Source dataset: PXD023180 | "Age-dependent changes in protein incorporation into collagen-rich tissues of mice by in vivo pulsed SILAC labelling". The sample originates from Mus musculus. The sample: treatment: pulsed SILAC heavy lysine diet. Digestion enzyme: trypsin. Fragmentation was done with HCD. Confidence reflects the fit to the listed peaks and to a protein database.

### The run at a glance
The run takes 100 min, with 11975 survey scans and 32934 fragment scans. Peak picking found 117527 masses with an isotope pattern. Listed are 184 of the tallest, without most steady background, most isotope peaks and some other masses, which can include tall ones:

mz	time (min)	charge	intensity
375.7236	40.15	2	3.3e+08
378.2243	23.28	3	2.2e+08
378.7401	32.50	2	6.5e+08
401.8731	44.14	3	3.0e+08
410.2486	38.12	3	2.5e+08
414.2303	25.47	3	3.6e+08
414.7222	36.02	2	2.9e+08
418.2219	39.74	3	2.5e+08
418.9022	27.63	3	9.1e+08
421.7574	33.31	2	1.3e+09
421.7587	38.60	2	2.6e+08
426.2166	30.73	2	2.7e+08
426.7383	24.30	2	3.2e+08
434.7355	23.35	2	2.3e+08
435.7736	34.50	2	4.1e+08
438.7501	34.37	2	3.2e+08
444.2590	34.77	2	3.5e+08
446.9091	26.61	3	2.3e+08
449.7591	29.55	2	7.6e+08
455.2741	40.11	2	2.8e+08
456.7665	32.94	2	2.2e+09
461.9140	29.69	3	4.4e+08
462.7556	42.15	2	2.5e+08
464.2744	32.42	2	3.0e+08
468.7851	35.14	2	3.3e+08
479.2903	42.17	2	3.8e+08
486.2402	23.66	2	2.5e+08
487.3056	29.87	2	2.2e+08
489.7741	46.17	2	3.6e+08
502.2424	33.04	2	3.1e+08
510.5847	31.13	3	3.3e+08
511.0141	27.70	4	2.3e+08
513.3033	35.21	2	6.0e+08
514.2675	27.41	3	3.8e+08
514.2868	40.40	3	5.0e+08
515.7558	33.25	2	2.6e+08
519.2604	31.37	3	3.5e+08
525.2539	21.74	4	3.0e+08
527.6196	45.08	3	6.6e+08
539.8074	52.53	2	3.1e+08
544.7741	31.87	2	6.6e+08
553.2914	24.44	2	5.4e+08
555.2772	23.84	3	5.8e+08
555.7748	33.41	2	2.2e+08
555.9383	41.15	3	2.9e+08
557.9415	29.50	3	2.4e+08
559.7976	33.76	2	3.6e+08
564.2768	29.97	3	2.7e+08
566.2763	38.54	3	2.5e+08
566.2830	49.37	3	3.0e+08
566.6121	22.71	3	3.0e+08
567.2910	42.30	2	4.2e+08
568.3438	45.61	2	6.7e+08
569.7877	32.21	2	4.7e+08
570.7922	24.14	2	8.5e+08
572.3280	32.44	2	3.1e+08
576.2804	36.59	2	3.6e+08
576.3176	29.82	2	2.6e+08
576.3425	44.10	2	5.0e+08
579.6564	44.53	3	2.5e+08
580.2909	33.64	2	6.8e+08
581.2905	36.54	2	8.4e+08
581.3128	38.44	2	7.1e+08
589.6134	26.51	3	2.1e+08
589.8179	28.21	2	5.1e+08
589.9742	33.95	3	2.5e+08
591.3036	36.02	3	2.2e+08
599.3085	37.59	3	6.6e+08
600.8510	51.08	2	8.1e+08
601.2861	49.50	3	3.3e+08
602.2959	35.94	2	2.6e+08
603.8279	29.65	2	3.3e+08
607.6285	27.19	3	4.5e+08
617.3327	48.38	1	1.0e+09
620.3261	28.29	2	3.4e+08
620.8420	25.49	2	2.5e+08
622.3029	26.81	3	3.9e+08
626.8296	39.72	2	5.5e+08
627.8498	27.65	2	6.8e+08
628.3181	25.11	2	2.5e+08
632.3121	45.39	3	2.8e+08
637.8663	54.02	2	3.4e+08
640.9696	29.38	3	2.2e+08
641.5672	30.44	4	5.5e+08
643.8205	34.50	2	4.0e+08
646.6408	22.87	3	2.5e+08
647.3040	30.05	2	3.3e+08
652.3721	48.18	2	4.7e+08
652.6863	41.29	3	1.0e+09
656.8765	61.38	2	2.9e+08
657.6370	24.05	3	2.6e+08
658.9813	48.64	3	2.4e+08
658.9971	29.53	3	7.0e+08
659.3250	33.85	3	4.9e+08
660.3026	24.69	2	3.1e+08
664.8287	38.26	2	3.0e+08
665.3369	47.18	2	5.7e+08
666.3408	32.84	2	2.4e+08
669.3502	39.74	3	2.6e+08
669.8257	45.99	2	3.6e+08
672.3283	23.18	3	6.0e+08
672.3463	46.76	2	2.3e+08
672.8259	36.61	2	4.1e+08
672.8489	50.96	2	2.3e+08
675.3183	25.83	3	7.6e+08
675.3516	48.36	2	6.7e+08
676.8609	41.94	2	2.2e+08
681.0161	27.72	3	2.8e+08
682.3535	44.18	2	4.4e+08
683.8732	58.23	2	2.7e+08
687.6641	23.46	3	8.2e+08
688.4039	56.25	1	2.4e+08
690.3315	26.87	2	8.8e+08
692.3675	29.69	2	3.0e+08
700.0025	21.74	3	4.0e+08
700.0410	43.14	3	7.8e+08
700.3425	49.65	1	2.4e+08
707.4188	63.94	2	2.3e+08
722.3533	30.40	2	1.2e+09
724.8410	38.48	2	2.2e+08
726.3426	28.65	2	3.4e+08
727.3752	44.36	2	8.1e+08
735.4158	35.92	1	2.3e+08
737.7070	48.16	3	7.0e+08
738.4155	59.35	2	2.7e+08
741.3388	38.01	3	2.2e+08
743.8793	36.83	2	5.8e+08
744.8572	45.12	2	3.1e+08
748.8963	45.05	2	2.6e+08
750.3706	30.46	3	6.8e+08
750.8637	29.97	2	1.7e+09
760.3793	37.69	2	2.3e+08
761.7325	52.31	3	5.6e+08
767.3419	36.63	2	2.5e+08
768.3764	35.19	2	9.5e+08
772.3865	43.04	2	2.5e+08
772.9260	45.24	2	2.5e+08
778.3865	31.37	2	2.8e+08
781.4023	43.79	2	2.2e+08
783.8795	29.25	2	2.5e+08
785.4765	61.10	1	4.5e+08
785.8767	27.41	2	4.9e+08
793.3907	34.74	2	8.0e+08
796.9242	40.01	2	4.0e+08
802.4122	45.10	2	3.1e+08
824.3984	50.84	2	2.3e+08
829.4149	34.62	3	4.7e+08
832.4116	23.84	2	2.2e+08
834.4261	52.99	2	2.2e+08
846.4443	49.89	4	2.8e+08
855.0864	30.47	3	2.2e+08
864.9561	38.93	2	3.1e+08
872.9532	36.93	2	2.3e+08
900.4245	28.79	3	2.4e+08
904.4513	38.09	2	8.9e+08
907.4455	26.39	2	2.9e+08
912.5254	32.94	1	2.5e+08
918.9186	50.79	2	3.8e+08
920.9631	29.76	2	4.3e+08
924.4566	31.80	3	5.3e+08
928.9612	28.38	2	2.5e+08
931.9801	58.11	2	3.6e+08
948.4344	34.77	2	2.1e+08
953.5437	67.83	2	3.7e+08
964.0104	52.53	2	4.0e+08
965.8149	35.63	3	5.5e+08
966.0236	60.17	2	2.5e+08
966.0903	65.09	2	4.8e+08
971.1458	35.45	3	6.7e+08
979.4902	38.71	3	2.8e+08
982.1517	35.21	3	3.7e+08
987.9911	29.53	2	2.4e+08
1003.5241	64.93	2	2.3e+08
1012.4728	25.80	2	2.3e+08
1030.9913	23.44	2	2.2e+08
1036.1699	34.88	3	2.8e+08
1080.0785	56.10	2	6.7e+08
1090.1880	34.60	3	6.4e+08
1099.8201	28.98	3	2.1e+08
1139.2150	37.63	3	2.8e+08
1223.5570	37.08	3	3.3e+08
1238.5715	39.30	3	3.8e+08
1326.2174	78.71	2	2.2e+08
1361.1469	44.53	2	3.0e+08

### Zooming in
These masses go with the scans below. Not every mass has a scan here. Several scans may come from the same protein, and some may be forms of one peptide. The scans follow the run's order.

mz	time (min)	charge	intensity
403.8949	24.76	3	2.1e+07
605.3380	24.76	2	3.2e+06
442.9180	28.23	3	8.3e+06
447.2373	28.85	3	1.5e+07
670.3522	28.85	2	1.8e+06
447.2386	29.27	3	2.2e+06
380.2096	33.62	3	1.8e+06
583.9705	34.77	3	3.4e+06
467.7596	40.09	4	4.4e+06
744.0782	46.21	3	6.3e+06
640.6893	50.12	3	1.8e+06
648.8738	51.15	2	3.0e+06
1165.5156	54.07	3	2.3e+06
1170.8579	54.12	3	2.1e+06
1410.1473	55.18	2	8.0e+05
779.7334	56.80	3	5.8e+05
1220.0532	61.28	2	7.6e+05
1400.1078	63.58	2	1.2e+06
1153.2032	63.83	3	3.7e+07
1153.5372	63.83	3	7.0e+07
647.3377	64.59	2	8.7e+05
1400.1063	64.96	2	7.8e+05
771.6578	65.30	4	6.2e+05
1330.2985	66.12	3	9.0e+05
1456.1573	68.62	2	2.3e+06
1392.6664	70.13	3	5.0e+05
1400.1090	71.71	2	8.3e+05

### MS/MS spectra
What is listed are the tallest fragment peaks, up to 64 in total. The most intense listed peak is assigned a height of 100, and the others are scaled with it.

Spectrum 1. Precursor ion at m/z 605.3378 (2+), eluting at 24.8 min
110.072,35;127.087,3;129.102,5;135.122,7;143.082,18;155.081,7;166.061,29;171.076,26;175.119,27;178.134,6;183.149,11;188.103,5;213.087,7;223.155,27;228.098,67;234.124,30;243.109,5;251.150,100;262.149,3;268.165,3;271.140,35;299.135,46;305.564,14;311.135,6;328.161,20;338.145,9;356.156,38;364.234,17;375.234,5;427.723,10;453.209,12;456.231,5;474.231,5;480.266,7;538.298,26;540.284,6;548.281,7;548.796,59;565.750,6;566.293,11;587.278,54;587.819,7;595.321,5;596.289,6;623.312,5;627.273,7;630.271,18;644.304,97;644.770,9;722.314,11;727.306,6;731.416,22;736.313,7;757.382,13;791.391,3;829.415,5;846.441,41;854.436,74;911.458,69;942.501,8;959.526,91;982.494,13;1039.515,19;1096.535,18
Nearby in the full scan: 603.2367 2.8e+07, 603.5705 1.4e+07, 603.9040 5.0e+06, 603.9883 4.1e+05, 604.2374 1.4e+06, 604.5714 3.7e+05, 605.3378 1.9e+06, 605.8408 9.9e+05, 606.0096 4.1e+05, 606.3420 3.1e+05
First choice: LHLDNNKLSR
Match probability: 99%
Other possibilities: none in contention
Source protein: Biglycan (Bgn, P28653)
Annotation:
m/z 110.072: immonium H
m/z 175.119: y1
m/z 223.155: a2
m/z 251.150: b2
m/z 262.149: y2
m/z 364.234: b3
m/z 375.234: y3
m/z 480.266: y8^2
m/z 540.284: y9-17^2
m/z 548.796: y9^2
m/z 731.416: y6
m/z 829.415: y7-17
m/z 846.441: y7
m/z 942.501: y8-17
m/z 959.526: y8

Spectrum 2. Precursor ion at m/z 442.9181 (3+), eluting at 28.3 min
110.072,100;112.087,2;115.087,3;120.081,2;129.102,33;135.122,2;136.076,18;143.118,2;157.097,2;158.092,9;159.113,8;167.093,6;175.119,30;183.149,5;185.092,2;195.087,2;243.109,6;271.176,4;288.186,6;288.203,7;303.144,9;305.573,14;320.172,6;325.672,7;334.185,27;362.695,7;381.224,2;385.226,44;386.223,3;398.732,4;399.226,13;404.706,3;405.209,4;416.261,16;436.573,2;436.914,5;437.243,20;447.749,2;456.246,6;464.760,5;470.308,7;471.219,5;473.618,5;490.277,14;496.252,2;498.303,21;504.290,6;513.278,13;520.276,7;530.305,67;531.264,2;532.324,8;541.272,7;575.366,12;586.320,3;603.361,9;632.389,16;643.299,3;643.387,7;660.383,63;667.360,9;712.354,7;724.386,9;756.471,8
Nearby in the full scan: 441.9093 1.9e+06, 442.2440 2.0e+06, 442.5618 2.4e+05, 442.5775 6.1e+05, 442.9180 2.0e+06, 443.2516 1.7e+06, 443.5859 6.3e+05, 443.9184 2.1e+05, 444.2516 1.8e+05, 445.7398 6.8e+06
First choice: YRLGLGHNQIR
Match probability: 99%
Other possibilities: none in contention
Source protein: Biglycan (Bgn, P28653)
Annotation:
m/z 110.072: immonium H
m/z 112.087: immonium R-17
m/z 136.076: immonium Y
m/z 158.092: y1-17
m/z 167.093: GH-28 internal
m/z 175.119: y1
m/z 195.087: GH internal
m/z 243.109: NQ internal
m/z 271.176: y2-17
m/z 288.203: y2
m/z 303.144: b2-17
m/z 320.172: b2
m/z 325.672: y5-17^2
m/z 334.185: y5^2
m/z 362.695: y6^2
m/z 399.226: b7^2
m/z 416.261: y3
m/z 436.914: prec-18^3
m/z 437.243: prec-17^3
m/z 447.749: y8^2
m/z 456.246: b8^2
m/z 490.277: b4
m/z 504.290: y9^2
m/z 513.278: y4-17
m/z 520.276: b9^2
m/z 530.305: y4
m/z 575.366: a5
m/z 603.361: b5
m/z 632.389: a6
m/z 660.383: b6
m/z 667.360: y5
m/z 724.386: y6

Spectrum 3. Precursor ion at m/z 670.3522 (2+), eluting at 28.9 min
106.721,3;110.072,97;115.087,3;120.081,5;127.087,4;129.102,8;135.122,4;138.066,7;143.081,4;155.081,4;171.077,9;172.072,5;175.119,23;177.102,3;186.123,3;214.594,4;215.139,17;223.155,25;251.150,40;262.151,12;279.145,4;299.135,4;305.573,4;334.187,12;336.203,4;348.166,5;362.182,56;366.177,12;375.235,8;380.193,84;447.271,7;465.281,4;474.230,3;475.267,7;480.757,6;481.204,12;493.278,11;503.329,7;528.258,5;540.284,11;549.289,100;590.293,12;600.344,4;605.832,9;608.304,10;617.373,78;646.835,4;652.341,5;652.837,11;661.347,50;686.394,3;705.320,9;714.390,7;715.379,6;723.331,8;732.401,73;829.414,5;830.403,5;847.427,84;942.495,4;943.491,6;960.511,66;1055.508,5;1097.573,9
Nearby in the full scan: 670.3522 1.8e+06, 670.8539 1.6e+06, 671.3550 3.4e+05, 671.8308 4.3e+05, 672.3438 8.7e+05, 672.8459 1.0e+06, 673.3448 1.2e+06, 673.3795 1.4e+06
Relative to scan 1, the neutral mass is about 130.03 Da heavier. The peaks in common include that scan's y1, y2 and y3.
First choice: ELHLDN[+0.9840]NKLSR
Match probability: 99%
Other possibilities: none in contention
Source protein: Biglycan (Bgn, P28653)
Annotation:
m/z 110.072: immonium H
m/z 175.119: y1
m/z 215.139: a2
m/z 223.155: LH-28 internal
m/z 251.150: LH internal
m/z 262.151: y2
m/z 362.182: b3-18
m/z 366.177: HLD internal
m/z 375.235: y3
m/z 380.193: b3
m/z 465.281: a4
m/z 474.230: b8-18^2
m/z 475.267: b4-18
m/z 480.757: y8^2
m/z 481.204: HLDN[+0.9840] internal
m/z 493.278: b4
m/z 503.329: y4
m/z 540.284: y9-18^2
m/z 549.289: y9^2
m/z 590.293: b5-18
m/z 600.344: y5-17
m/z 605.832: y10^2
m/z 608.304: b5
m/z 617.373: y5
m/z 661.347: prec-18^2
m/z 705.320: b6-18
m/z 714.390: y6-18
m/z 715.379: y6-17
m/z 723.331: b6
m/z 732.401: y6
m/z 829.414: y7-18
m/z 830.403: y7-17
m/z 847.427: y7
m/z 942.495: y8-18
m/z 943.491: y8-17
m/z 960.511: y8
m/z 1097.573: y9

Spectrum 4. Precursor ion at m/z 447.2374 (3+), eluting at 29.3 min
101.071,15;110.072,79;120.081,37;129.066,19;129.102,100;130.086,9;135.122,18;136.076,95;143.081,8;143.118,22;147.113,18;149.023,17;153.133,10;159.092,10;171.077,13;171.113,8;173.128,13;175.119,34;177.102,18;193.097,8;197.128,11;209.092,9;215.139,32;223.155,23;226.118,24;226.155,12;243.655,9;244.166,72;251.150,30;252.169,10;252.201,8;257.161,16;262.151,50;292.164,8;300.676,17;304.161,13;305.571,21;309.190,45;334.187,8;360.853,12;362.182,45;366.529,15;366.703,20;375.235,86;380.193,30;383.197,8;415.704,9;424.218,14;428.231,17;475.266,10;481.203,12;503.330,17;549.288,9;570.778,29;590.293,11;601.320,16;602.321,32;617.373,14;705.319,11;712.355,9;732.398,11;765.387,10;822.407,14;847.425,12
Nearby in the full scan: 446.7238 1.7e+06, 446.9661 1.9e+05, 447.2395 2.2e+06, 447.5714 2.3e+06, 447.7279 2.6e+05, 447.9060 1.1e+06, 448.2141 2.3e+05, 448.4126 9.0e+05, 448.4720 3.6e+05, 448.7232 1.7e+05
The same neutral mass as scan 3, in a different charge state and at about the same time. The peaks in common include scan 3's y1, y2, y3, y4, y5, y6, y7 and y9^2.
First choice: ELHLDN[+0.9840]NKLSR
Match probability: 99%
Other possibilities: none in contention
Source protein: Biglycan (Bgn, P28653)
Annotation:
m/z 110.072: immonium H
m/z 175.119: y1
m/z 215.139: a2
m/z 243.655: y4-17^2
m/z 252.169: y4^2
m/z 262.151: y2
m/z 300.676: y5-17^2
m/z 309.190: y5^2
m/z 362.182: b3-18
m/z 366.529: y9^3
m/z 366.703: y6^2
m/z 375.235: y3
m/z 380.193: b3
m/z 415.704: y7-17^2
m/z 424.218: y7^2
m/z 475.266: b4-18
m/z 481.203: HLDN[+0.9840] internal
m/z 503.330: y4
m/z 549.288: y9^2
m/z 590.293: b5-18
m/z 617.373: y5
m/z 705.319: b6-18
m/z 732.398: y6
m/z 847.425: y7

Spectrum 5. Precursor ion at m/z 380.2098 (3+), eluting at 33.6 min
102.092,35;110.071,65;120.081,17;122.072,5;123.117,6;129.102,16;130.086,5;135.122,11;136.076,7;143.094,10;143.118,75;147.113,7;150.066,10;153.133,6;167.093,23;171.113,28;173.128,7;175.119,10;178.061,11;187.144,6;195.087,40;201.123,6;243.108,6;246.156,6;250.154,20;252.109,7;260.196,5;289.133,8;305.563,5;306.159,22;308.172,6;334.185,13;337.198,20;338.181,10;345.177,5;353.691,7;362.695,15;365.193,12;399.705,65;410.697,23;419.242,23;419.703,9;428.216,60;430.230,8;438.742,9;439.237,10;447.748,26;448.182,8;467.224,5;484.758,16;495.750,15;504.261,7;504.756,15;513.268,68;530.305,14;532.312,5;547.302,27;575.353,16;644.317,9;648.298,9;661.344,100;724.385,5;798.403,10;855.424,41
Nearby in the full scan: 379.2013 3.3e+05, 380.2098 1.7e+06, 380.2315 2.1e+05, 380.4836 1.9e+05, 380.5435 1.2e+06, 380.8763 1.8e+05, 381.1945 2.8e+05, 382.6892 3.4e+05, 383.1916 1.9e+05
First choice: LGLGHNQIRM
Match probability: 99%
Other possibilities: none in contention
Source protein: Biglycan (Bgn, P28653)
Annotation:
m/z 110.071: immonium H
m/z 143.118: a2
m/z 167.093: GH-28 internal
m/z 171.113: b2
m/z 195.087: GH internal
m/z 243.108: NQ internal
m/z 252.109: HN internal
m/z 289.133: y2-17
m/z 306.159: y2
m/z 308.172: LGH internal
m/z 365.193: GLGH internal
m/z 399.705: y6^2
m/z 419.242: y3
m/z 419.703: y7-17^2
m/z 428.216: y7^2
m/z 484.758: y8^2
m/z 504.756: y9-17^2
m/z 513.268: y9^2
m/z 547.302: y4
m/z 644.317: y5-17
m/z 661.344: y5
m/z 798.403: y6
m/z 855.424: y7

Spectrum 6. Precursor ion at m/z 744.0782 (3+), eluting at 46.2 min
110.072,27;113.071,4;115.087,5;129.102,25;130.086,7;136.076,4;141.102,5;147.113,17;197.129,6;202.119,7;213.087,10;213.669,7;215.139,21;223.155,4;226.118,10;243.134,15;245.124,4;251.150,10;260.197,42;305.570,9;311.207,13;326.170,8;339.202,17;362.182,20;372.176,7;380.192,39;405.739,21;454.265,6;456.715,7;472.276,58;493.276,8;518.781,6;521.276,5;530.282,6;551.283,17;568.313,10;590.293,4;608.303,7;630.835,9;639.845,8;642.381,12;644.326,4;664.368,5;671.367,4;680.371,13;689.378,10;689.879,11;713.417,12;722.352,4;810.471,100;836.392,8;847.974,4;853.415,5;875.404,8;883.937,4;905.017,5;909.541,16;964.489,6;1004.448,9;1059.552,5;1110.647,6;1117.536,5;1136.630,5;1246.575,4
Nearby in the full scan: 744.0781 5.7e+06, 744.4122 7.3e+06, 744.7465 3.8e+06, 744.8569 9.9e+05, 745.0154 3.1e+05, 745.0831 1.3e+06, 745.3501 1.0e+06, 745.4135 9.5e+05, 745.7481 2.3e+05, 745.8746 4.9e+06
First choice: ELHLDNNKLSRVPAGLPDLK as its M+1 isotope
Match probability: 65%
Other possibilities: ELHLDNN[+0.9840]KLSRVPAGLPDLK (20%); other (15%)
Either deamidation, or the instrument picked a heavier isotope.
Source protein: Biglycan (Bgn, P28653)
Annotation (best match):
m/z 110.072: immonium H
m/z 129.102: y1-18
m/z 130.086: y1-17
m/z 147.113: y1
m/z 197.129: VP internal
m/z 213.087: PD internal
m/z 215.139: a2
m/z 223.155: LH-28 internal
m/z 226.118: PAG internal
m/z 243.134: b2
m/z 251.150: LH internal
m/z 260.197: y2
m/z 326.170: LPD internal
m/z 339.202: PAGL internal
m/z 362.182: b3-18
m/z 380.192: b3
m/z 405.739: y8^2
m/z 454.265: y4-18
m/z 472.276: y4
m/z 493.276: b4
m/z 530.282: b9-18^2
m/z 551.283: PAGLPD internal
m/z 590.293: b5-18
m/z 608.303: b5
m/z 642.381: y6
m/z 713.417: y7
m/z 722.352: b6
m/z 810.471: y8
m/z 836.392: b7
m/z 909.541: y9
m/z 964.489: b8
m/z 1059.552: b9-18

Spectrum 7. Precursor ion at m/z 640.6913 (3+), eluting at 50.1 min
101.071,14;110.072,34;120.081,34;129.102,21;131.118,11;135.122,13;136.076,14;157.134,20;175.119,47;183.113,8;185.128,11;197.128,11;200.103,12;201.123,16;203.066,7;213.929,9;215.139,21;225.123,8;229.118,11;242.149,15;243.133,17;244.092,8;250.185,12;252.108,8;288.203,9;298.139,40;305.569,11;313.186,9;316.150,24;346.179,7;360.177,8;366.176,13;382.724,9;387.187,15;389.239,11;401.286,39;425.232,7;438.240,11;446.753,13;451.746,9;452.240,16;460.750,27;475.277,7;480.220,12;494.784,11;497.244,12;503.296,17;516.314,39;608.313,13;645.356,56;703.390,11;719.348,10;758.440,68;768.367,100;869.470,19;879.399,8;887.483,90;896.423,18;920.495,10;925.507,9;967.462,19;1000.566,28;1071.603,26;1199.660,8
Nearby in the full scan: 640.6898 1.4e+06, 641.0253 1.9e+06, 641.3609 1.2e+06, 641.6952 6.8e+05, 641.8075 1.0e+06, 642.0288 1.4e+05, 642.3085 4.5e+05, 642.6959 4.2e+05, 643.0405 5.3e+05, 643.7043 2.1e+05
First choice: LDHNKIQAIELEDLLR
Match probability: 99%
Other possibilities: none in contention
Source protein: Biglycan (Bgn, P28653)
Annotation:
m/z 101.071: immonium Q
m/z 110.072: immonium H
m/z 157.134: AI-28 internal
m/z 175.119: y1
m/z 185.128: AI internal
m/z 200.103: QA internal
m/z 201.123: a2
m/z 215.139: IE-28 internal
m/z 225.123: IE-18 internal
m/z 229.118: b2
m/z 242.149: IQ internal
m/z 243.133: IE internal
m/z 252.108: HN internal
m/z 288.203: y2
m/z 313.186: IQA internal
m/z 366.176: b3
m/z 401.286: y3
m/z 425.232: b7^2
m/z 451.746: b8-18^2
m/z 452.240: b8-17^2
m/z 460.750: b8^2
m/z 480.220: b4
m/z 516.314: y4
m/z 608.313: b5
m/z 645.356: y5
m/z 703.390: b6-18
m/z 758.440: y6
m/z 869.470: y7-18
m/z 887.483: y7
m/z 920.495: b8
m/z 1000.566: y8
m/z 1071.603: y9
m/z 1199.660: y10

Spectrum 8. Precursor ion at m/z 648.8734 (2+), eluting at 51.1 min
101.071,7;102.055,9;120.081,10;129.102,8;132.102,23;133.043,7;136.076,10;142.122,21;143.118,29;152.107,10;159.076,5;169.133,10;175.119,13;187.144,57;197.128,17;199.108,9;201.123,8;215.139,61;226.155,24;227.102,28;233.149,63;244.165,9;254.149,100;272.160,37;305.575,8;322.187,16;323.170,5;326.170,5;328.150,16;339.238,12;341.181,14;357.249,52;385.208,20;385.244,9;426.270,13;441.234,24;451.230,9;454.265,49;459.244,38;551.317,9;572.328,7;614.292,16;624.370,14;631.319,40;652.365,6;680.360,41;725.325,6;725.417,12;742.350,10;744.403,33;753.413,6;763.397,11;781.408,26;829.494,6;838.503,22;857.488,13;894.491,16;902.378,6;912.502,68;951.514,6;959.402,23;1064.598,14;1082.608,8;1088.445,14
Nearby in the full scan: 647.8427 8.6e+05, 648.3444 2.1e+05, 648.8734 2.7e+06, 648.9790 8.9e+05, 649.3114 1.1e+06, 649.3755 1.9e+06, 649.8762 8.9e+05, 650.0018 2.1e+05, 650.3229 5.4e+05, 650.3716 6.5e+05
First choice: LTGIPKDLPETL
Match probability: 99%
Other possibilities: none in contention
Source protein: Biglycan (Bgn, P28653)
Annotation:
m/z 102.055: immonium E
m/z 132.102: y1
m/z 159.076: TG internal
m/z 187.144: a2
m/z 197.128: b2-18
m/z 199.108: PE-28 internal
m/z 215.139: b2
m/z 226.155: PK internal
m/z 227.102: PE internal
m/z 233.149: y2
m/z 244.165: a3
m/z 254.149: b3-18
m/z 272.160: b3
m/z 326.170: DLP internal
m/z 328.150: PET internal
m/z 339.238: IPK internal
m/z 341.181: PKD internal
m/z 357.249: a4
m/z 385.244: b4
m/z 441.234: y4-18
m/z 454.265: IPKD internal
m/z 459.244: y4
m/z 551.317: PKDLP internal
m/z 572.328: y5
m/z 680.360: PKDLPE internal
m/z 725.417: b7
m/z 838.503: b8
m/z 894.491: y8-18
m/z 912.502: y8
m/z 1064.598: b10
m/z 1082.608: y10

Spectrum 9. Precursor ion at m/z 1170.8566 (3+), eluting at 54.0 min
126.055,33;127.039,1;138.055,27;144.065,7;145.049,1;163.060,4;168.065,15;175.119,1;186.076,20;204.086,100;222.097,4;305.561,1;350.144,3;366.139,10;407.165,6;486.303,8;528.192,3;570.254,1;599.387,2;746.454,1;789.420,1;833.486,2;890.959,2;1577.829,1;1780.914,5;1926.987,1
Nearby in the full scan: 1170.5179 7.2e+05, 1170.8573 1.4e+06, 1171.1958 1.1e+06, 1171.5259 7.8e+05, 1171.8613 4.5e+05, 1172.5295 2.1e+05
First choice: MIEN[+1930.6923]GSLSFLPTLR as its M+2 isotope
Match probability: 90%
Other possibilities: none in contention
Source protein: Biglycan (Bgn, P28653)
Annotation:
m/z 138.055: oxonium HexNAc fragment
m/z 144.065: oxonium HexNAc fragment
m/z 168.065: oxonium HexNAc-2H2O
m/z 175.119: y1
m/z 186.076: oxonium HexNAc-H2O
m/z 204.086: oxonium HexNAc
m/z 366.139: oxonium HexHexNAc
m/z 486.303: y4
m/z 528.192: oxonium Hex2HexNAc
m/z 599.387: y5
m/z 746.454: y6
m/z 789.420: Y0^2
m/z 833.486: y7
m/z 890.959: Y1^2
m/z 1577.829: Y0
m/z 1780.914: Y1
m/z 1926.987: Y1+Fuc

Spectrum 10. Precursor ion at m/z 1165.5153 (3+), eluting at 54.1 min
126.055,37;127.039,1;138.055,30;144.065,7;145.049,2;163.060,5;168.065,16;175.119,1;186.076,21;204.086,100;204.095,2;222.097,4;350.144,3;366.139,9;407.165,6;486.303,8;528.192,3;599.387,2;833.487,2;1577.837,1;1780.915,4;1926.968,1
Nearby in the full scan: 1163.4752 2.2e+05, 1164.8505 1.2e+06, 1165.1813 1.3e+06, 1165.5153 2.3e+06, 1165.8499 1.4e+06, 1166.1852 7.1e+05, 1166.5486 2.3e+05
First choice: MIENGSLSFLPTLR with an N-glycan of about 1915 Da, composition not settled, taking the precursor as the M+2 isotope peak
Match probability: 90%
Other possibilities: none in contention
Source protein: Biglycan (Bgn, P28653)
Annotation:
m/z 138.055: oxonium HexNAc fragment
m/z 144.065: oxonium HexNAc fragment
m/z 168.065: oxonium HexNAc-2H2O
m/z 175.119: y1
m/z 186.076: oxonium HexNAc-H2O
m/z 204.086: oxonium HexNAc
m/z 366.139: oxonium HexHexNAc
m/z 486.303: y4
m/z 528.192: oxonium Hex2HexNAc
m/z 599.387: y5
m/z 833.487: y7
m/z 1577.837: Y0
m/z 1780.915: Y1
m/z 1926.968: Y1+Fuc

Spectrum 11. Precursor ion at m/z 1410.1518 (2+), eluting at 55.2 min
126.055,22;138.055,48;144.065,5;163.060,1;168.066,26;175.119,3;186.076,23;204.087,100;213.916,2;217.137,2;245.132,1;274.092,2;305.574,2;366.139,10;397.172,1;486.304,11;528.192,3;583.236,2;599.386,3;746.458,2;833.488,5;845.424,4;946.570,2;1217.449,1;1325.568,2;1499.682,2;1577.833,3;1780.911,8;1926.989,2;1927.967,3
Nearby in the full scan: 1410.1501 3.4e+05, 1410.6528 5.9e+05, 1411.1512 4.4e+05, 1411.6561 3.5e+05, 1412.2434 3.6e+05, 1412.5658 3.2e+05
First choice: MIEN[+1241.4545]GSLSFLPTLR
Match probability: 90%
Other possibilities: none in contention
Source protein: Biglycan (Bgn, P28653)
Annotation:
m/z 138.055: oxonium HexNAc fragment
m/z 144.065: oxonium HexNAc fragment
m/z 168.066: oxonium HexNAc-2H2O
m/z 175.119: y1
m/z 186.076: oxonium HexNAc-H2O
m/z 204.087: oxonium HexNAc
m/z 217.137: a2
m/z 245.132: b2
m/z 366.139: oxonium HexHexNAc
m/z 486.304: y4
m/z 528.192: oxonium Hex2HexNAc
m/z 599.386: y5
m/z 746.458: y6
m/z 833.488: y7
m/z 946.570: y8
m/z 1577.833: Y0
m/z 1780.911: Y1
m/z 1926.989: Y1+Fuc

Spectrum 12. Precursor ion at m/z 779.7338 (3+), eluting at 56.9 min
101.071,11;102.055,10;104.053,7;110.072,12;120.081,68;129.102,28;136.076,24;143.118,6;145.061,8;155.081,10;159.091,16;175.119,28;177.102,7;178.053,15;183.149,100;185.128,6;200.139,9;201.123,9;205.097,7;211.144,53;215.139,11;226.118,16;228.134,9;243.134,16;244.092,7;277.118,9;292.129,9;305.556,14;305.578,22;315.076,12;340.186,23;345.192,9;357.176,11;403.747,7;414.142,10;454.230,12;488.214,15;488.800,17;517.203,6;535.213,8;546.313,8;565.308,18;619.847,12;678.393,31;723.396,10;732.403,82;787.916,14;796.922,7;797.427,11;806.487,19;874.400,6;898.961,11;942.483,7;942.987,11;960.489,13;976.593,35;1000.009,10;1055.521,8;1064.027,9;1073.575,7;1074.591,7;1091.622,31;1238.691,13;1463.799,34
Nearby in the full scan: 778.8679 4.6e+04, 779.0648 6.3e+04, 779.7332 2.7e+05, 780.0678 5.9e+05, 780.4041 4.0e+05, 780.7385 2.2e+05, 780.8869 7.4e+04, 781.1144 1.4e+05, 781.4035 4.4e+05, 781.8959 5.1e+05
First choice: PLENSGFEPGAFDGLKLNYLR
Match probability: 99%
Other possibilities: none in contention
Source protein: Biglycan (Bgn, P28653)
Annotation:
m/z 102.055: immonium E
m/z 120.081: immonium F
m/z 136.076: immonium Y
m/z 145.061: SG internal
m/z 155.081: PG internal
m/z 175.119: y1
m/z 177.102: GF-28 internal
m/z 183.149: a2
m/z 200.139: LN-28 internal
m/z 205.097: GF internal
m/z 211.144: b2
m/z 215.139: LE-28 internal
m/z 226.118: PGA internal
m/z 228.134: LN internal
m/z 243.134: LE internal
m/z 244.092: EN internal
m/z 277.118: FE internal
m/z 292.129: SGF internal
m/z 340.186: b3
m/z 357.176: LEN internal
m/z 403.747: y6^2
m/z 454.230: b4
m/z 488.214: PGAFD internal
m/z 488.800: y8^2
m/z 546.313: y9^2
m/z 565.308: y4
m/z 619.847: y10^2
m/z 678.393: y5
m/z 723.396: y13-18^2
m/z 732.403: y13^2
m/z 787.916: y14-18^2
m/z 796.922: y14^2
m/z 797.427: y14^2+i
m/z 806.487: y6
m/z 874.400: b8
m/z 898.961: y16^2
m/z 942.483: y17^2
m/z 942.987: y17^2+i
m/z 976.593: y8
m/z 1055.521: y19-17^2
m/z 1064.027: y19^2
m/z 1074.591: y9-17
m/z 1091.622: y9
m/z 1238.691: y10
m/z 1463.799: y13

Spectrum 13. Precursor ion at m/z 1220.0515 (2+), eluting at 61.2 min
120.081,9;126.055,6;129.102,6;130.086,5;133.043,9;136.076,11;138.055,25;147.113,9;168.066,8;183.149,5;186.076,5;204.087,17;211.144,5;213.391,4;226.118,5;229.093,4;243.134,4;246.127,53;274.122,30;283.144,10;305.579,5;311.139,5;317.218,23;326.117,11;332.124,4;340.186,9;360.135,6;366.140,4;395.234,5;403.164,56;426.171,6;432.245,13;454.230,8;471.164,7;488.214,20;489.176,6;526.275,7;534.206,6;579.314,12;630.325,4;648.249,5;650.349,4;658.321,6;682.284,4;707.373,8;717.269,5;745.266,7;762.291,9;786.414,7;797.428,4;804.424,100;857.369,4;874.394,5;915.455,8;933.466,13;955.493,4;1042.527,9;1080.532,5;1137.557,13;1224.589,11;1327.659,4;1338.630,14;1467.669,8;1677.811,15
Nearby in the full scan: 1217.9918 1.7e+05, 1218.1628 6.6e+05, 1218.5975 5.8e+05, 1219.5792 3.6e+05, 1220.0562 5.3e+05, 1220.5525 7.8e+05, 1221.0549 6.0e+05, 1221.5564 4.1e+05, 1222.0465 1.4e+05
First choice: C[+57.0215]IEMGGNPLENSGFEPGAFDGLK
Match probability: 99%
Other possibilities: none in contention
Source protein: Biglycan (Bgn, P28653)
Annotation:
m/z 120.081: immonium F
m/z 129.102: y1-18
m/z 130.086: y1-17
m/z 133.043: a1
m/z 147.113: y1
m/z 183.149: PL-28 internal
m/z 211.144: PL internal
m/z 226.118: PGA internal
m/z 229.093: GGN internal
m/z 243.134: IE internal
m/z 246.127: a2
m/z 274.122: b2
m/z 317.218: y3
m/z 340.186: PLE internal
m/z 360.135: MGGN internal
m/z 403.164: b3
m/z 432.245: y4
m/z 454.230: NPLE internal
m/z 488.214: PGAFD internal
m/z 534.206: b4
m/z 579.314: y5
m/z 648.249: b6
m/z 650.349: y6
m/z 707.373: y7
m/z 745.266: b7-17
m/z 762.291: b7
m/z 786.414: y8-18
m/z 804.424: y8
m/z 915.455: y9-18
m/z 933.466: y9
m/z 1080.532: y10
m/z 1137.557: y11
m/z 1224.589: y12
m/z 1338.630: y13
m/z 1467.669: y14
m/z 1677.811: y16

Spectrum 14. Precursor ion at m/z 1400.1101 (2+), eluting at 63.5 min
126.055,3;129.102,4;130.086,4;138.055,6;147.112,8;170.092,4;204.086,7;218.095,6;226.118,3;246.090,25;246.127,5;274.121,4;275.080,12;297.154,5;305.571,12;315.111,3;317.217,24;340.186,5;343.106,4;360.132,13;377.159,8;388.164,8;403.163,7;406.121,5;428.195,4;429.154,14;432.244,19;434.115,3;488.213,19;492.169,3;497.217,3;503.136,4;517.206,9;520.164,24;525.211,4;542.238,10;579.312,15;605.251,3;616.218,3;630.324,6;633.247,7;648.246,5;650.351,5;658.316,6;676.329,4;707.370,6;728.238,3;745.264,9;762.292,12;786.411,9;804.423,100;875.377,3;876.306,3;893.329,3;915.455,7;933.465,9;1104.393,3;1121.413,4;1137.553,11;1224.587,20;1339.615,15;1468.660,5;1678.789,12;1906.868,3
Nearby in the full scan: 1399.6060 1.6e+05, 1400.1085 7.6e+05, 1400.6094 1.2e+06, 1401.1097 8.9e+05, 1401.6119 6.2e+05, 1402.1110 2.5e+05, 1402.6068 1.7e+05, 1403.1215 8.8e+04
Relative to scan 13, the neutral mass is about 360.12 Da heavier. The peaks in common include that scan's y4, y5, y6, y7, y8, y9, y11 and y12.
First choice: NMNC[+57.0215]IEMGGNPLEN[+0.9840]SGFEPGAFDGLK
Match probability: 99%
Other possibilities: none in contention
Source protein: Biglycan (Bgn, P28653)
Annotation:
m/z 129.102: y1-18
m/z 130.086: y1-17
m/z 147.112: y1
m/z 218.095: a2
m/z 226.118: PGA internal
m/z 246.090: b2
m/z 246.127: C[+57.0215]I-28 internal
m/z 274.121: C[+57.0215]I internal
m/z 275.080: NC[+57.0215] internal
m/z 317.217: y3
m/z 340.186: PLE internal
m/z 343.106: b3-17
m/z 360.132: b3
m/z 388.164: NC[+57.0215]I internal
m/z 403.163: C[+57.0215]IE internal
m/z 406.121: MNC[+57.0215] internal
m/z 432.244: y4
m/z 488.213: PGAFD internal
m/z 492.169: a4
m/z 503.136: b4-17
m/z 517.206: NC[+57.0215]IE internal
m/z 520.164: b4
m/z 579.312: y5
m/z 605.251: a5
m/z 616.218: b5-17
m/z 633.247: b5
m/z 650.351: y6
m/z 707.370: y7
m/z 745.264: b6-17
m/z 762.292: b6
m/z 786.411: y8-18
m/z 804.423: y8
m/z 876.306: b7-17
m/z 893.329: b7
m/z 915.455: y9-18
m/z 933.465: y9
m/z 1104.393: b10-17
m/z 1121.413: b10
m/z 1137.553: y11
m/z 1224.587: y12
m/z 1339.615: y13
m/z 1468.660: y14
m/z 1678.789: y16
m/z 1906.868: y19

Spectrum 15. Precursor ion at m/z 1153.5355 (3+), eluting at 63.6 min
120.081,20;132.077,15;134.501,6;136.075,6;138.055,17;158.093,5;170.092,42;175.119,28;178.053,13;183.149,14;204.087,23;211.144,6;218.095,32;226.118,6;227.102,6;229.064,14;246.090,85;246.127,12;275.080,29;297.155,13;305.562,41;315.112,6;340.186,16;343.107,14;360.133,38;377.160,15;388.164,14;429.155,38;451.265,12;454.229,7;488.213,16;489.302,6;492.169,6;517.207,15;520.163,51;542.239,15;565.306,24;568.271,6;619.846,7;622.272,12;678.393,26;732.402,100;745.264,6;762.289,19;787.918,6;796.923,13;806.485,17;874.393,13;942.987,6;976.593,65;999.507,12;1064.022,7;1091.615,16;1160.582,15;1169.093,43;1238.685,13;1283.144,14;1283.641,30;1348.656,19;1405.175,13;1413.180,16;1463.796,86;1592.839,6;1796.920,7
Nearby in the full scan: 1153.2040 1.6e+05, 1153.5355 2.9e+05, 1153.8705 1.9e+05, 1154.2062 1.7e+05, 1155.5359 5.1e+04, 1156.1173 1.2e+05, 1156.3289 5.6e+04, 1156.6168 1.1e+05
First choice: NMNC[+57.0215]IEMGGNPLENSGFEPGAFDGLKLNYLR as its M+1 isotope
Match probability: 90%
Other possibilities: none in contention
Source protein: Biglycan (Bgn, P28653)
Annotation:
m/z 120.081: immonium F
m/z 136.075: immonium Y
m/z 158.093: y1-17
m/z 175.119: y1
m/z 183.149: PL-28 internal
m/z 211.144: PL internal
m/z 218.095: a2
m/z 226.118: PGA internal
m/z 227.102: EP internal
m/z 229.064: b2-17
m/z 246.090: b2
m/z 275.080: NC[+57.0215] internal
m/z 340.186: PLE internal
m/z 343.107: b3-17
m/z 360.133: b3
m/z 388.164: NC[+57.0215]I internal
m/z 451.265: y3
m/z 454.229: NPLE internal
m/z 488.213: PGAFD internal
m/z 492.169: a4
m/z 517.207: NC[+57.0215]IE internal
m/z 520.163: b4
m/z 565.306: y4
m/z 619.846: y10^2
m/z 678.393: y5
m/z 732.402: y13^2
m/z 745.264: b6-17
m/z 762.289: b6
m/z 787.918: y14-18^2
m/z 796.923: y14^2
m/z 806.485: y6
m/z 976.593: y8
m/z 999.507: y18^2
m/z 1064.022: y19^2
m/z 1091.615: y9
m/z 1160.582: y21-17^2
m/z 1169.093: y21^2
m/z 1238.685: y10
m/z 1283.144: y24^2
m/z 1283.641: y24^2+i
m/z 1348.656: y25^2
m/z 1413.180: y26^2
m/z 1463.796: y13
m/z 1592.839: y14
m/z 1796.920: y16

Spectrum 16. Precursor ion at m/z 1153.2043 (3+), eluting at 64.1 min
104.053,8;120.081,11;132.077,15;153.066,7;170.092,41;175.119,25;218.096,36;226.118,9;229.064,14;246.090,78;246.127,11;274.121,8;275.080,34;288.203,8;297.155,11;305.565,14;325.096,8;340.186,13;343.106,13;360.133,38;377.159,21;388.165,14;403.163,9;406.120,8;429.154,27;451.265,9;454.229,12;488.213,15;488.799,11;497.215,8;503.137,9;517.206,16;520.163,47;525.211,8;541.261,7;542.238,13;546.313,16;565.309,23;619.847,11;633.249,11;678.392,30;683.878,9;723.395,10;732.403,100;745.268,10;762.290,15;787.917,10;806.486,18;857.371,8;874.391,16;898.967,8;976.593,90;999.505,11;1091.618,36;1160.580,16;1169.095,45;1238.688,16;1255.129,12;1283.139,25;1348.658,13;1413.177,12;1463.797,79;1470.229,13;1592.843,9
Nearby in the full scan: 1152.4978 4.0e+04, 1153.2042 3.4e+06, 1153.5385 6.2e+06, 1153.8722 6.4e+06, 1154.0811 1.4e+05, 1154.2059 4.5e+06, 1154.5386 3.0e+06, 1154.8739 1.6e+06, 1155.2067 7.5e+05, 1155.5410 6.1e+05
Relative to scan 12, the neutral mass is about 1120.41 Da heavier. The peaks in common include scan 12's y8^2, y9, y9^2, y10, y10^2, y13, y13^2 and y16^2.
First choice: NMNC[+57.0215]IEMGGNPLENSGFEPGAFDGLKLNYLR
Match probability: 99%
Other possibilities: none in contention
Source protein: Biglycan (Bgn, P28653)
Annotation:
m/z 104.053: immonium M
m/z 120.081: immonium F
m/z 175.119: y1
m/z 218.096: a2
m/z 226.118: PGA internal
m/z 229.064: b2-17
m/z 246.090: b2
m/z 246.127: C[+57.0215]I-28 internal
m/z 274.121: C[+57.0215]I internal
m/z 275.080: NC[+57.0215] internal
m/z 288.203: y2
m/z 340.186: PLE internal
m/z 343.106: b3-17
m/z 360.133: b3
m/z 388.165: NC[+57.0215]I internal
m/z 403.163: C[+57.0215]IE internal
m/z 406.120: MNC[+57.0215] internal
m/z 451.265: y3
m/z 454.229: NPLE internal
m/z 488.213: PGAFD internal
m/z 488.799: y8^2
m/z 503.137: b4-17
m/z 517.206: NC[+57.0215]IE internal
m/z 520.163: b4
m/z 541.261: PLENS internal
m/z 546.313: y9^2
m/z 565.309: y4
m/z 619.847: y10^2
m/z 633.249: b5
m/z 678.392: y5
m/z 683.878: y12^2
m/z 723.395: y13-18^2
m/z 732.403: y13^2
m/z 745.268: b6-17
m/z 762.290: b6
m/z 787.917: y14-18^2
m/z 806.486: y6
m/z 898.967: y16^2
m/z 976.593: y8
m/z 999.505: y18^2
m/z 1091.618: y9
m/z 1160.580: y21-17^2
m/z 1169.095: y21^2
m/z 1238.688: y10
m/z 1283.139: y24^2
m/z 1348.658: y25^2
m/z 1413.177: y26^2
m/z 1463.797: y13
m/z 1592.843: y14

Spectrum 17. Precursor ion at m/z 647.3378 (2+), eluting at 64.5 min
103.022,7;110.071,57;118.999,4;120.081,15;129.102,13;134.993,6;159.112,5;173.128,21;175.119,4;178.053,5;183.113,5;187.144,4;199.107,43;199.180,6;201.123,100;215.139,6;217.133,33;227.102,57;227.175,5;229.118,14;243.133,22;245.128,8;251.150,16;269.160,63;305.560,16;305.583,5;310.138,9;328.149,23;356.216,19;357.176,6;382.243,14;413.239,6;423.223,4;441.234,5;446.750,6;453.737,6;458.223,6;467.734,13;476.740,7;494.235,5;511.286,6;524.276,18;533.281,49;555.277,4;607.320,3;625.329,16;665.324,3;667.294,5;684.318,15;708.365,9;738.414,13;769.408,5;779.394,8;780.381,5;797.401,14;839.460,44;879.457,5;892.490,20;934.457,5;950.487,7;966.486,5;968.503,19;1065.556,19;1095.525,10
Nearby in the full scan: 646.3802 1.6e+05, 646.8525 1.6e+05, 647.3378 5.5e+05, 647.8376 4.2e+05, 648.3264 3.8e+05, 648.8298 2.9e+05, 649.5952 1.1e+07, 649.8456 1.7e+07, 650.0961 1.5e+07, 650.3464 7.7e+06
First choice: DLPETLNELHL
Match probability: 99%
Other possibilities: none in contention
Source protein: Biglycan (Bgn, P28653)
Annotation:
m/z 110.071: immonium H
m/z 187.144: TL-28 internal
m/z 199.107: PE-28 internal
m/z 201.123: a2
m/z 215.139: TL internal
m/z 227.102: PE internal
m/z 229.118: b2
m/z 243.133: EL internal
m/z 251.150: y2-18
m/z 269.160: y2
m/z 310.138: PET-18 internal
m/z 328.149: PET internal
m/z 357.176: LNE internal
m/z 382.243: y3
m/z 441.234: LPET internal
m/z 458.223: ETLN internal
m/z 494.235: NELH internal
m/z 511.286: y4
m/z 524.276: y9-18^2
m/z 533.281: y9^2
m/z 555.277: PETLN internal
m/z 607.320: y5-18
m/z 625.329: y5
m/z 684.318: PETLNE internal
m/z 738.414: y6
m/z 839.460: y7
m/z 950.487: y8-18
m/z 968.503: y8
m/z 1065.556: y9

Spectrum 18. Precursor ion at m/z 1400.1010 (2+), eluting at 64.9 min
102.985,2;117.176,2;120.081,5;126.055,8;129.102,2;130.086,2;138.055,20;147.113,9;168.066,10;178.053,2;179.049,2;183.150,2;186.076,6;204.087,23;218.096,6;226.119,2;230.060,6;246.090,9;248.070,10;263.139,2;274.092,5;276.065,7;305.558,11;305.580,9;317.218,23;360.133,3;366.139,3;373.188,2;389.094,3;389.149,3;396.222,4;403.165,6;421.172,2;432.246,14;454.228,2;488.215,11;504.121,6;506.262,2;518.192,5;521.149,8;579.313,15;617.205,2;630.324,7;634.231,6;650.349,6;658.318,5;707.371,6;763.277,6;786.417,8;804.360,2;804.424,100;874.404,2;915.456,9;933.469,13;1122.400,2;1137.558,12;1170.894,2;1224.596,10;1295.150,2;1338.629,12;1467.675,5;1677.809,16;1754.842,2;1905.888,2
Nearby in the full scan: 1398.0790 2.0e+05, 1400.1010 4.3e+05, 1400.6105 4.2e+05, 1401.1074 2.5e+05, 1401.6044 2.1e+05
The same precursor as scan 14. A modification may sit on another residue here, which would move the fragments between the two sites. Recurring here: scan 14's y4, y5, y6, y7, y8, y9, y11 and y12.
First choice: NMN[+0.9840]C[+57.0215]IEMGGNPLENSGFEPGAFDGLK
Match probability: 90%
Other possibilities: N[+0.9840]MNC[+57.0215]IEMGGNPLENSGFEPGAFDGLK (5%)
Localization is not certain.
Source protein: Biglycan (Bgn, P28653)
Annotation (best match):
m/z 120.081: immonium F
m/z 129.102: y1-18
m/z 130.086: y1-17
m/z 147.113: y1
m/z 218.096: a2
m/z 226.119: PGA internal
m/z 246.090: b2
m/z 248.070: N[+0.9840]C[+57.0215]-28 internal
m/z 276.065: N[+0.9840]C[+57.0215] internal
m/z 317.218: y3
m/z 360.133: MGGN internal
m/z 373.188: PGAF internal
m/z 389.149: N[+0.9840]C[+57.0215]I internal
m/z 403.165: C[+57.0215]IE internal
m/z 421.172: SGFE internal
m/z 432.246: y4
m/z 454.228: NPLE internal
m/z 488.215: PGAFD internal
m/z 504.121: b4-17
m/z 518.192: N[+0.9840]C[+57.0215]IE internal
m/z 521.149: b4
m/z 579.313: y5
m/z 617.205: b5-17
m/z 634.231: b5
m/z 650.349: y6
m/z 707.371: y7
m/z 763.277: b6
m/z 786.417: y8-18
m/z 804.424: y8
m/z 915.456: y9-18
m/z 933.469: y9
m/z 1122.400: b10
m/z 1137.558: y11
m/z 1224.596: y12
m/z 1338.629: y13
m/z 1467.675: y14
m/z 1677.809: y16
m/z 1905.888: y19

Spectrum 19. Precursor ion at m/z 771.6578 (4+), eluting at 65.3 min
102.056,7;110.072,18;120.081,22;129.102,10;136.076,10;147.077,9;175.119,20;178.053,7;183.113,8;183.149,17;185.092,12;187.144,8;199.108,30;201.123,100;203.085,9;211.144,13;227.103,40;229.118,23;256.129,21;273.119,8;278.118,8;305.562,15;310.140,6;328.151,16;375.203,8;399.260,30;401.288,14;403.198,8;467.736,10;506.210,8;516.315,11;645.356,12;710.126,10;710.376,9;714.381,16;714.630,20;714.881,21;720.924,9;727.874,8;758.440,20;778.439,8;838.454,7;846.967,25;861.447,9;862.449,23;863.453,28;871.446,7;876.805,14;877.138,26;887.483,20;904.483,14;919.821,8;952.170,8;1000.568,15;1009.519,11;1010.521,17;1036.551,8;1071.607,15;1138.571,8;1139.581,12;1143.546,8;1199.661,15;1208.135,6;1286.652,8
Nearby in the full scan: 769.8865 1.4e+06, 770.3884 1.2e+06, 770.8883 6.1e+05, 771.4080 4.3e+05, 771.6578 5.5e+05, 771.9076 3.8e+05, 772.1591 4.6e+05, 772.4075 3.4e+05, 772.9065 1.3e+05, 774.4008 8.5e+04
Compared with scan 7, the neutral mass is about 1163.55 Da heavier. Shared peaks include scan 7's y3, y4, y5, y6, y7, y8, y9 and y10.
First choice: DLPETLDELHLDHN[+0.9840]KIQAIELEDLLR
Match probability: 85%
Other possibilities: other (15%)
Source protein: Biglycan (Bgn, P28653) (or a close relative)
Annotation:
m/z 102.056: immonium E
m/z 110.072: immonium H
m/z 175.119: y1
m/z 201.123: a2
m/z 229.118: b2
m/z 310.140: PET-18 internal
m/z 328.151: PET internal
m/z 401.288: y3
m/z 516.315: y4
m/z 645.356: y5
m/z 714.630: y24^4
m/z 714.881: y24^4+i
m/z 720.924: y12^2
m/z 758.440: y6
m/z 778.439: y13^2
m/z 838.454: y14-17^2
m/z 846.967: y14^2
m/z 877.138: y22^3
m/z 887.483: y7
m/z 904.483: y15^2
m/z 1000.568: y8
m/z 1071.607: y9
m/z 1199.661: y10
m/z 1208.135: y20^2

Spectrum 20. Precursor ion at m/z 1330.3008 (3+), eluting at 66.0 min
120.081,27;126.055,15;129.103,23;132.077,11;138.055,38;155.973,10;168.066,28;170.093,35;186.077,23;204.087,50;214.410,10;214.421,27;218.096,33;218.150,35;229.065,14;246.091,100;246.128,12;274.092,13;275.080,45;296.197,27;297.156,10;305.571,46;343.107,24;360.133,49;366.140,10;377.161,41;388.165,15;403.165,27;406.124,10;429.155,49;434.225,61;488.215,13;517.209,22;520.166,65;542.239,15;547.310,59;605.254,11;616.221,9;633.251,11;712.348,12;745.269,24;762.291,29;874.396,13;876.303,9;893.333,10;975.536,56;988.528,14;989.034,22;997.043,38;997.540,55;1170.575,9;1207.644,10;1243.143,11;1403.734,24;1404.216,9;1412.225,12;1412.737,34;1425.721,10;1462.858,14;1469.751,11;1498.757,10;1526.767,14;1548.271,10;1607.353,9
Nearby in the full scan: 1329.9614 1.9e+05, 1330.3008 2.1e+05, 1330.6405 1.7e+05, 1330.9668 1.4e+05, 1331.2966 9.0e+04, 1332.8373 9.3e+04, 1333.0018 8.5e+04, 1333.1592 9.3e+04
First choice: NMNC[+57.0215]IEMGGNPLENSGFEPGAFDGLKLN[+0.9840]YLRISEAK as its M+2 isotope
Match probability: 85%
Other possibilities: other (15%)
Source protein: Biglycan (Bgn, P28653)
Annotation:
m/z 120.081: immonium F
m/z 129.103: y1-18
m/z 218.096: a2
m/z 218.150: y2
m/z 229.065: b2-17
m/z 246.091: b2
m/z 343.107: b3-17
m/z 360.133: b3
m/z 388.165: NC[+57.0215]I internal
m/z 403.165: C[+57.0215]IE internal
m/z 406.124: MNC[+57.0215] internal
m/z 434.225: y4
m/z 488.215: PGAFD internal
m/z 517.209: NC[+57.0215]IE internal
m/z 520.166: b4
m/z 547.310: y5
m/z 605.254: a5
m/z 616.221: b5-17
m/z 633.251: b5
m/z 745.269: b6-17
m/z 762.291: b6
m/z 876.303: b7-17
m/z 893.333: b7
m/z 988.528: y18-17^2
m/z 989.034: y18-17^2+i
m/z 997.043: y18^2
m/z 997.540: y18^2+i

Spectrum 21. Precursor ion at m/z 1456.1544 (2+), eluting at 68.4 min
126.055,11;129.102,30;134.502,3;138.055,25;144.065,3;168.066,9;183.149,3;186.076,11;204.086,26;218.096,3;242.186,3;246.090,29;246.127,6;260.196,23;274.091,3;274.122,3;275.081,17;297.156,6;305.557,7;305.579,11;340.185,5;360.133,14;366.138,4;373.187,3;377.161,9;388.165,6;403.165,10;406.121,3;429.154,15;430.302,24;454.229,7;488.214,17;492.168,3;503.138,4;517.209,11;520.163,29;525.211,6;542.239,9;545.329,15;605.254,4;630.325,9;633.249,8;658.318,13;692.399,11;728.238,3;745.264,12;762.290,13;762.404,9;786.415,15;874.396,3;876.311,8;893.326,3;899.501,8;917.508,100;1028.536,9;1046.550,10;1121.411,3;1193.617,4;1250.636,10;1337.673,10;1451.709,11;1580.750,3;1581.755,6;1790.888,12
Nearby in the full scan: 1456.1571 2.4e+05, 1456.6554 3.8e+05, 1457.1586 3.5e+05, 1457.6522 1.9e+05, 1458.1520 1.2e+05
Against scan 16, the neutral mass is about 546.30 Da lighter. Shared peaks include that scan's b2, b3, b4, b5 and b6. Shifted by that mass: that scan's y6 to 260.196 (y2 here), y8 to 430.302 (y4 here), y9 to 545.329 (y5 here), y10 to 692.399 (y6 here), y13 to 917.508 (y9 here).
First choice: NMNC[+57.0215]IEMGGNPLENSGFEPGAFDGLKL
Match probability: 99%
Other possibilities: none in contention
Source protein: Biglycan (Bgn, P28653)
Annotation:
m/z 218.096: a2
m/z 242.186: y2-18
m/z 246.090: b2
m/z 246.127: C[+57.0215]I-28 internal
m/z 260.196: y2
m/z 274.122: C[+57.0215]I internal
m/z 275.081: NC[+57.0215] internal
m/z 340.185: PLE internal
m/z 360.133: b3
m/z 373.187: PGAF internal
m/z 388.165: NC[+57.0215]I internal
m/z 403.165: C[+57.0215]IE internal
m/z 406.121: MNC[+57.0215] internal
m/z 430.302: y4
m/z 454.229: NPLE internal
m/z 488.214: PGAFD internal
m/z 492.168: a4
m/z 503.138: b4-17
m/z 517.209: NC[+57.0215]IE internal
m/z 520.163: b4
m/z 545.329: y5
m/z 605.254: a5
m/z 633.249: b5
m/z 692.399: y6
m/z 745.264: b6-17
m/z 762.290: b6
m/z 876.311: b7-17
m/z 893.326: b7
m/z 899.501: y9-18
m/z 917.508: y9
m/z 1028.536: y10-18
m/z 1046.550: y10
m/z 1121.411: b10
m/z 1193.617: y11
m/z 1250.636: y12
m/z 1337.673: y13
m/z 1451.709: y14
m/z 1580.750: y15
m/z 1790.888: y17

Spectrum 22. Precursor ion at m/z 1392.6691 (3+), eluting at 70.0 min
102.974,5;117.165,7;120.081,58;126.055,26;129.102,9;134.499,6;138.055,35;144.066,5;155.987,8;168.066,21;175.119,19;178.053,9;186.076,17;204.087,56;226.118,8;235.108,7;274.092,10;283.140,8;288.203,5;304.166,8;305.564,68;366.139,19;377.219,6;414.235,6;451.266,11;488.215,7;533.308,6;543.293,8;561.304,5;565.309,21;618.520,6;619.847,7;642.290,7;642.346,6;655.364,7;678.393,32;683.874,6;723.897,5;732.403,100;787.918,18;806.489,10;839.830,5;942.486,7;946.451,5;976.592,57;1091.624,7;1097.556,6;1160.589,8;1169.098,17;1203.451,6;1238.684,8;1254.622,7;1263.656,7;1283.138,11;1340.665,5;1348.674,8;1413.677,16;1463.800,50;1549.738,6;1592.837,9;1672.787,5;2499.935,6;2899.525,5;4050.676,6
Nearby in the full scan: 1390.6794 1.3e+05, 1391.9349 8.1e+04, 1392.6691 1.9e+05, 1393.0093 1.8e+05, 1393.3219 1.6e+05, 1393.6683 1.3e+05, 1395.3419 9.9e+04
First choice: GVFSGLRNMNC[+57.0215]IEMGGNPLENSGFEPGAFDGLKLNYLR as its M+2 isotope
Match probability: 40%
Other possibilities: GVFSGLRN[+0.9840]MNC[+57.0215]IEMGGNPLENSGFEPGAFDGLKLNYLR as its M+1 isotope (35%); GVFSGLRNMN[+0.9840]C[+57.0215]IEMGGNPLENSGFEPGAFDGLKLNYLR as its M+1 isotope (25%)
Either deamidation, or the instrument picked a heavier isotope.
Source protein: Biglycan (Bgn, P28653)
Annotation (best match):
m/z 120.081: immonium F
m/z 129.102: a2
m/z 175.119: y1
m/z 226.118: PGA internal
m/z 235.108: FS internal
m/z 288.203: y2
m/z 304.166: b3
m/z 414.235: DGLK internal
m/z 451.266: y3
m/z 488.215: PGAFD internal
m/z 533.308: a6
m/z 543.293: b6-18
m/z 561.304: b6
m/z 565.309: y4
m/z 619.847: y10^2
m/z 655.364: y11^2
m/z 678.393: y5
m/z 683.874: y12^2
m/z 723.897: y13-17^2
m/z 732.403: y13^2
m/z 787.918: y14-18^2
m/z 806.489: y6
m/z 942.486: y17^2
m/z 976.592: y8
m/z 1091.624: y9
m/z 1160.589: y21-17^2
m/z 1169.098: y21^2
m/z 1238.684: y10
m/z 1254.622: y23^2
m/z 1283.138: y24^2
m/z 1463.800: y13
m/z 1549.738: y28^2
m/z 1592.837: y14

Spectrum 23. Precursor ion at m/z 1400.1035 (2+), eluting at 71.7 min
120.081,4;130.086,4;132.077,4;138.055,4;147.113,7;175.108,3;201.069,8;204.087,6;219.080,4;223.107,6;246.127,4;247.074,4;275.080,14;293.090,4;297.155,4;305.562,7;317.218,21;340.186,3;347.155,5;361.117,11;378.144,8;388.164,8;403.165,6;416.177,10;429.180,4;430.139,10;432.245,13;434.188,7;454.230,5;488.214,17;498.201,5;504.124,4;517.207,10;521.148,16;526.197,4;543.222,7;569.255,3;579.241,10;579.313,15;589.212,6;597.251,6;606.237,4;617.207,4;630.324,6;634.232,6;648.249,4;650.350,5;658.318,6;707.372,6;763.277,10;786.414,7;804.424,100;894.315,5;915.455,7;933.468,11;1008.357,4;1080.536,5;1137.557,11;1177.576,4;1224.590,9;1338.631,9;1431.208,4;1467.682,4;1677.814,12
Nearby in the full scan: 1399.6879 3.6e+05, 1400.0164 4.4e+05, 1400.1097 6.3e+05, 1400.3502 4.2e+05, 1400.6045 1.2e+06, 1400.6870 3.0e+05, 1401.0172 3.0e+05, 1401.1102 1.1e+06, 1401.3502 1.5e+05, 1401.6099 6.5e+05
The same precursor as scan 18, but 7 min later. A modification may sit on another residue here, which would move the fragments between the two sites. Shared peaks include that scan's y7, y8, y9, y11, y12, y13, y14 and y16.
First choice: N[+0.9840]MNC[+57.0215]IEMGGNPLENSGFEPGAFDGLK
Match probability: 80%
Other possibilities: NMN[+0.9840]C[+57.0215]IEMGGNPLENSGFEPGAFDGLK (15%)
Localization is not certain.
Source protein: Biglycan (Bgn, P28653)
Annotation (best match):
m/z 120.081: immonium F
m/z 130.086: y1-17
m/z 147.113: y1
m/z 219.080: a2
m/z 247.074: b2
m/z 275.080: NC[+57.0215] internal
m/z 317.218: y3
m/z 340.186: PLE internal
m/z 361.117: b3
m/z 388.164: NC[+57.0215]I internal
m/z 403.165: C[+57.0215]IE internal
m/z 432.245: y4
m/z 454.230: NPLE internal
m/z 488.214: PGAFD internal
m/z 504.124: b4-17
m/z 517.207: NC[+57.0215]IE internal
m/z 521.148: b4
m/z 579.313: y5
m/z 606.237: a5
m/z 617.207: b5-17
m/z 634.232: b5
m/z 650.350: y6
m/z 707.372: y7
m/z 763.277: b6
m/z 786.414: y8-18
m/z 804.424: y8
m/z 894.315: b7
m/z 915.455: y9-18
m/z 933.468: y9
m/z 1008.357: b9
m/z 1080.536: y10
m/z 1137.557: y11
m/z 1224.590: y12
m/z 1338.631: y13
m/z 1467.682: y14
m/z 1677.814: y16

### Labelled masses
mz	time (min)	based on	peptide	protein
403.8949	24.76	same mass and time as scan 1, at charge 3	LHLDNNKLSR	Bgn
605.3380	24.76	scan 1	LHLDNNKLSR	Bgn
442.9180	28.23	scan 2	YRLGLGHNQIR	Bgn
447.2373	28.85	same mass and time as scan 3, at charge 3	ELHLDN[+0.9840]NKLSR	Bgn
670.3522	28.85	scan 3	ELHLDN[+0.9840]NKLSR	Bgn
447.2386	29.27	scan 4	ELHLDN[+0.9840]NKLSR	Bgn
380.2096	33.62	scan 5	LGLGHNQIRM	Bgn
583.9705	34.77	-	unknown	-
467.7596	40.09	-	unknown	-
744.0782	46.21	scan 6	ELHLDNNKLSRVPAGLPDLK as its M+1 isotope (uncertain)	Bgn
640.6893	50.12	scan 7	LDHNKIQAIELEDLLR	Bgn
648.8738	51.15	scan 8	LTGIPKDLPETL	Bgn
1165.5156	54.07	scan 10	MIENGSLSFLPTLR carrying about 1915 Da of N-glycan of unsettled composition, taking the precursor as the M+2 isotope peak	Bgn
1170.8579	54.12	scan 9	MIEN[+1930.6923]GSLSFLPTLR as its M+2 isotope	Bgn
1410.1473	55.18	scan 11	MIEN[+1241.4545]GSLSFLPTLR	Bgn
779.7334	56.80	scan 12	PLENSGFEPGAFDGLKLNYLR	Bgn
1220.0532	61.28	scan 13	C[+57.0215]IEMGGNPLENSGFEPGAFDGLK	Bgn
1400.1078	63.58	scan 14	NMNC[+57.0215]IEMGGNPLEN[+0.9840]SGFEPGAFDGLK	Bgn
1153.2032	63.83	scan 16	NMNC[+57.0215]IEMGGNPLENSGFEPGAFDGLKLNYLR	Bgn
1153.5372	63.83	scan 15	NMNC[+57.0215]IEMGGNPLENSGFEPGAFDGLKLNYLR as its M+1 isotope	Bgn
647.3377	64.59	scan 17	DLPETLNELHL	Bgn
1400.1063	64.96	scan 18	NMN[+0.9840]C[+57.0215]IEMGGNPLENSGFEPGAFDGLK (site uncertain)	Bgn
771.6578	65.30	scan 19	DLPETLDELHLDHN[+0.9840]KIQAIELEDLLR	Bgn (or a close relative)
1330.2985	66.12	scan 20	NMNC[+57.0215]IEMGGNPLENSGFEPGAFDGLKLN[+0.9840]YLRISEAK as its M+2 isotope	Bgn
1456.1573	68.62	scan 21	NMNC[+57.0215]IEMGGNPLENSGFEPGAFDGLKL	Bgn
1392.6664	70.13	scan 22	GVFSGLRNMNC[+57.0215]IEMGGNPLENSGFEPGAFDGLKLNYLR as its M+2 isotope (uncertain)	Bgn
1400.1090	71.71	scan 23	N[+0.9840]MNC[+57.0215]IEMGGNPLENSGFEPGAFDGLK (site uncertain)	Bgn

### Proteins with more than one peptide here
- Scans 1, 2, 3, 4, 5, 6, 7, 8, 9, 10, 11, 12, 13, 14, 15, 16, 17, 18, 19, 20, 21, 22 and 23: 17 peptides of Biglycan (Bgn, P28653). These scans cover residues 178-252 and 257-301 of its 369 residues. 1 of the peptides could also come from a close relative.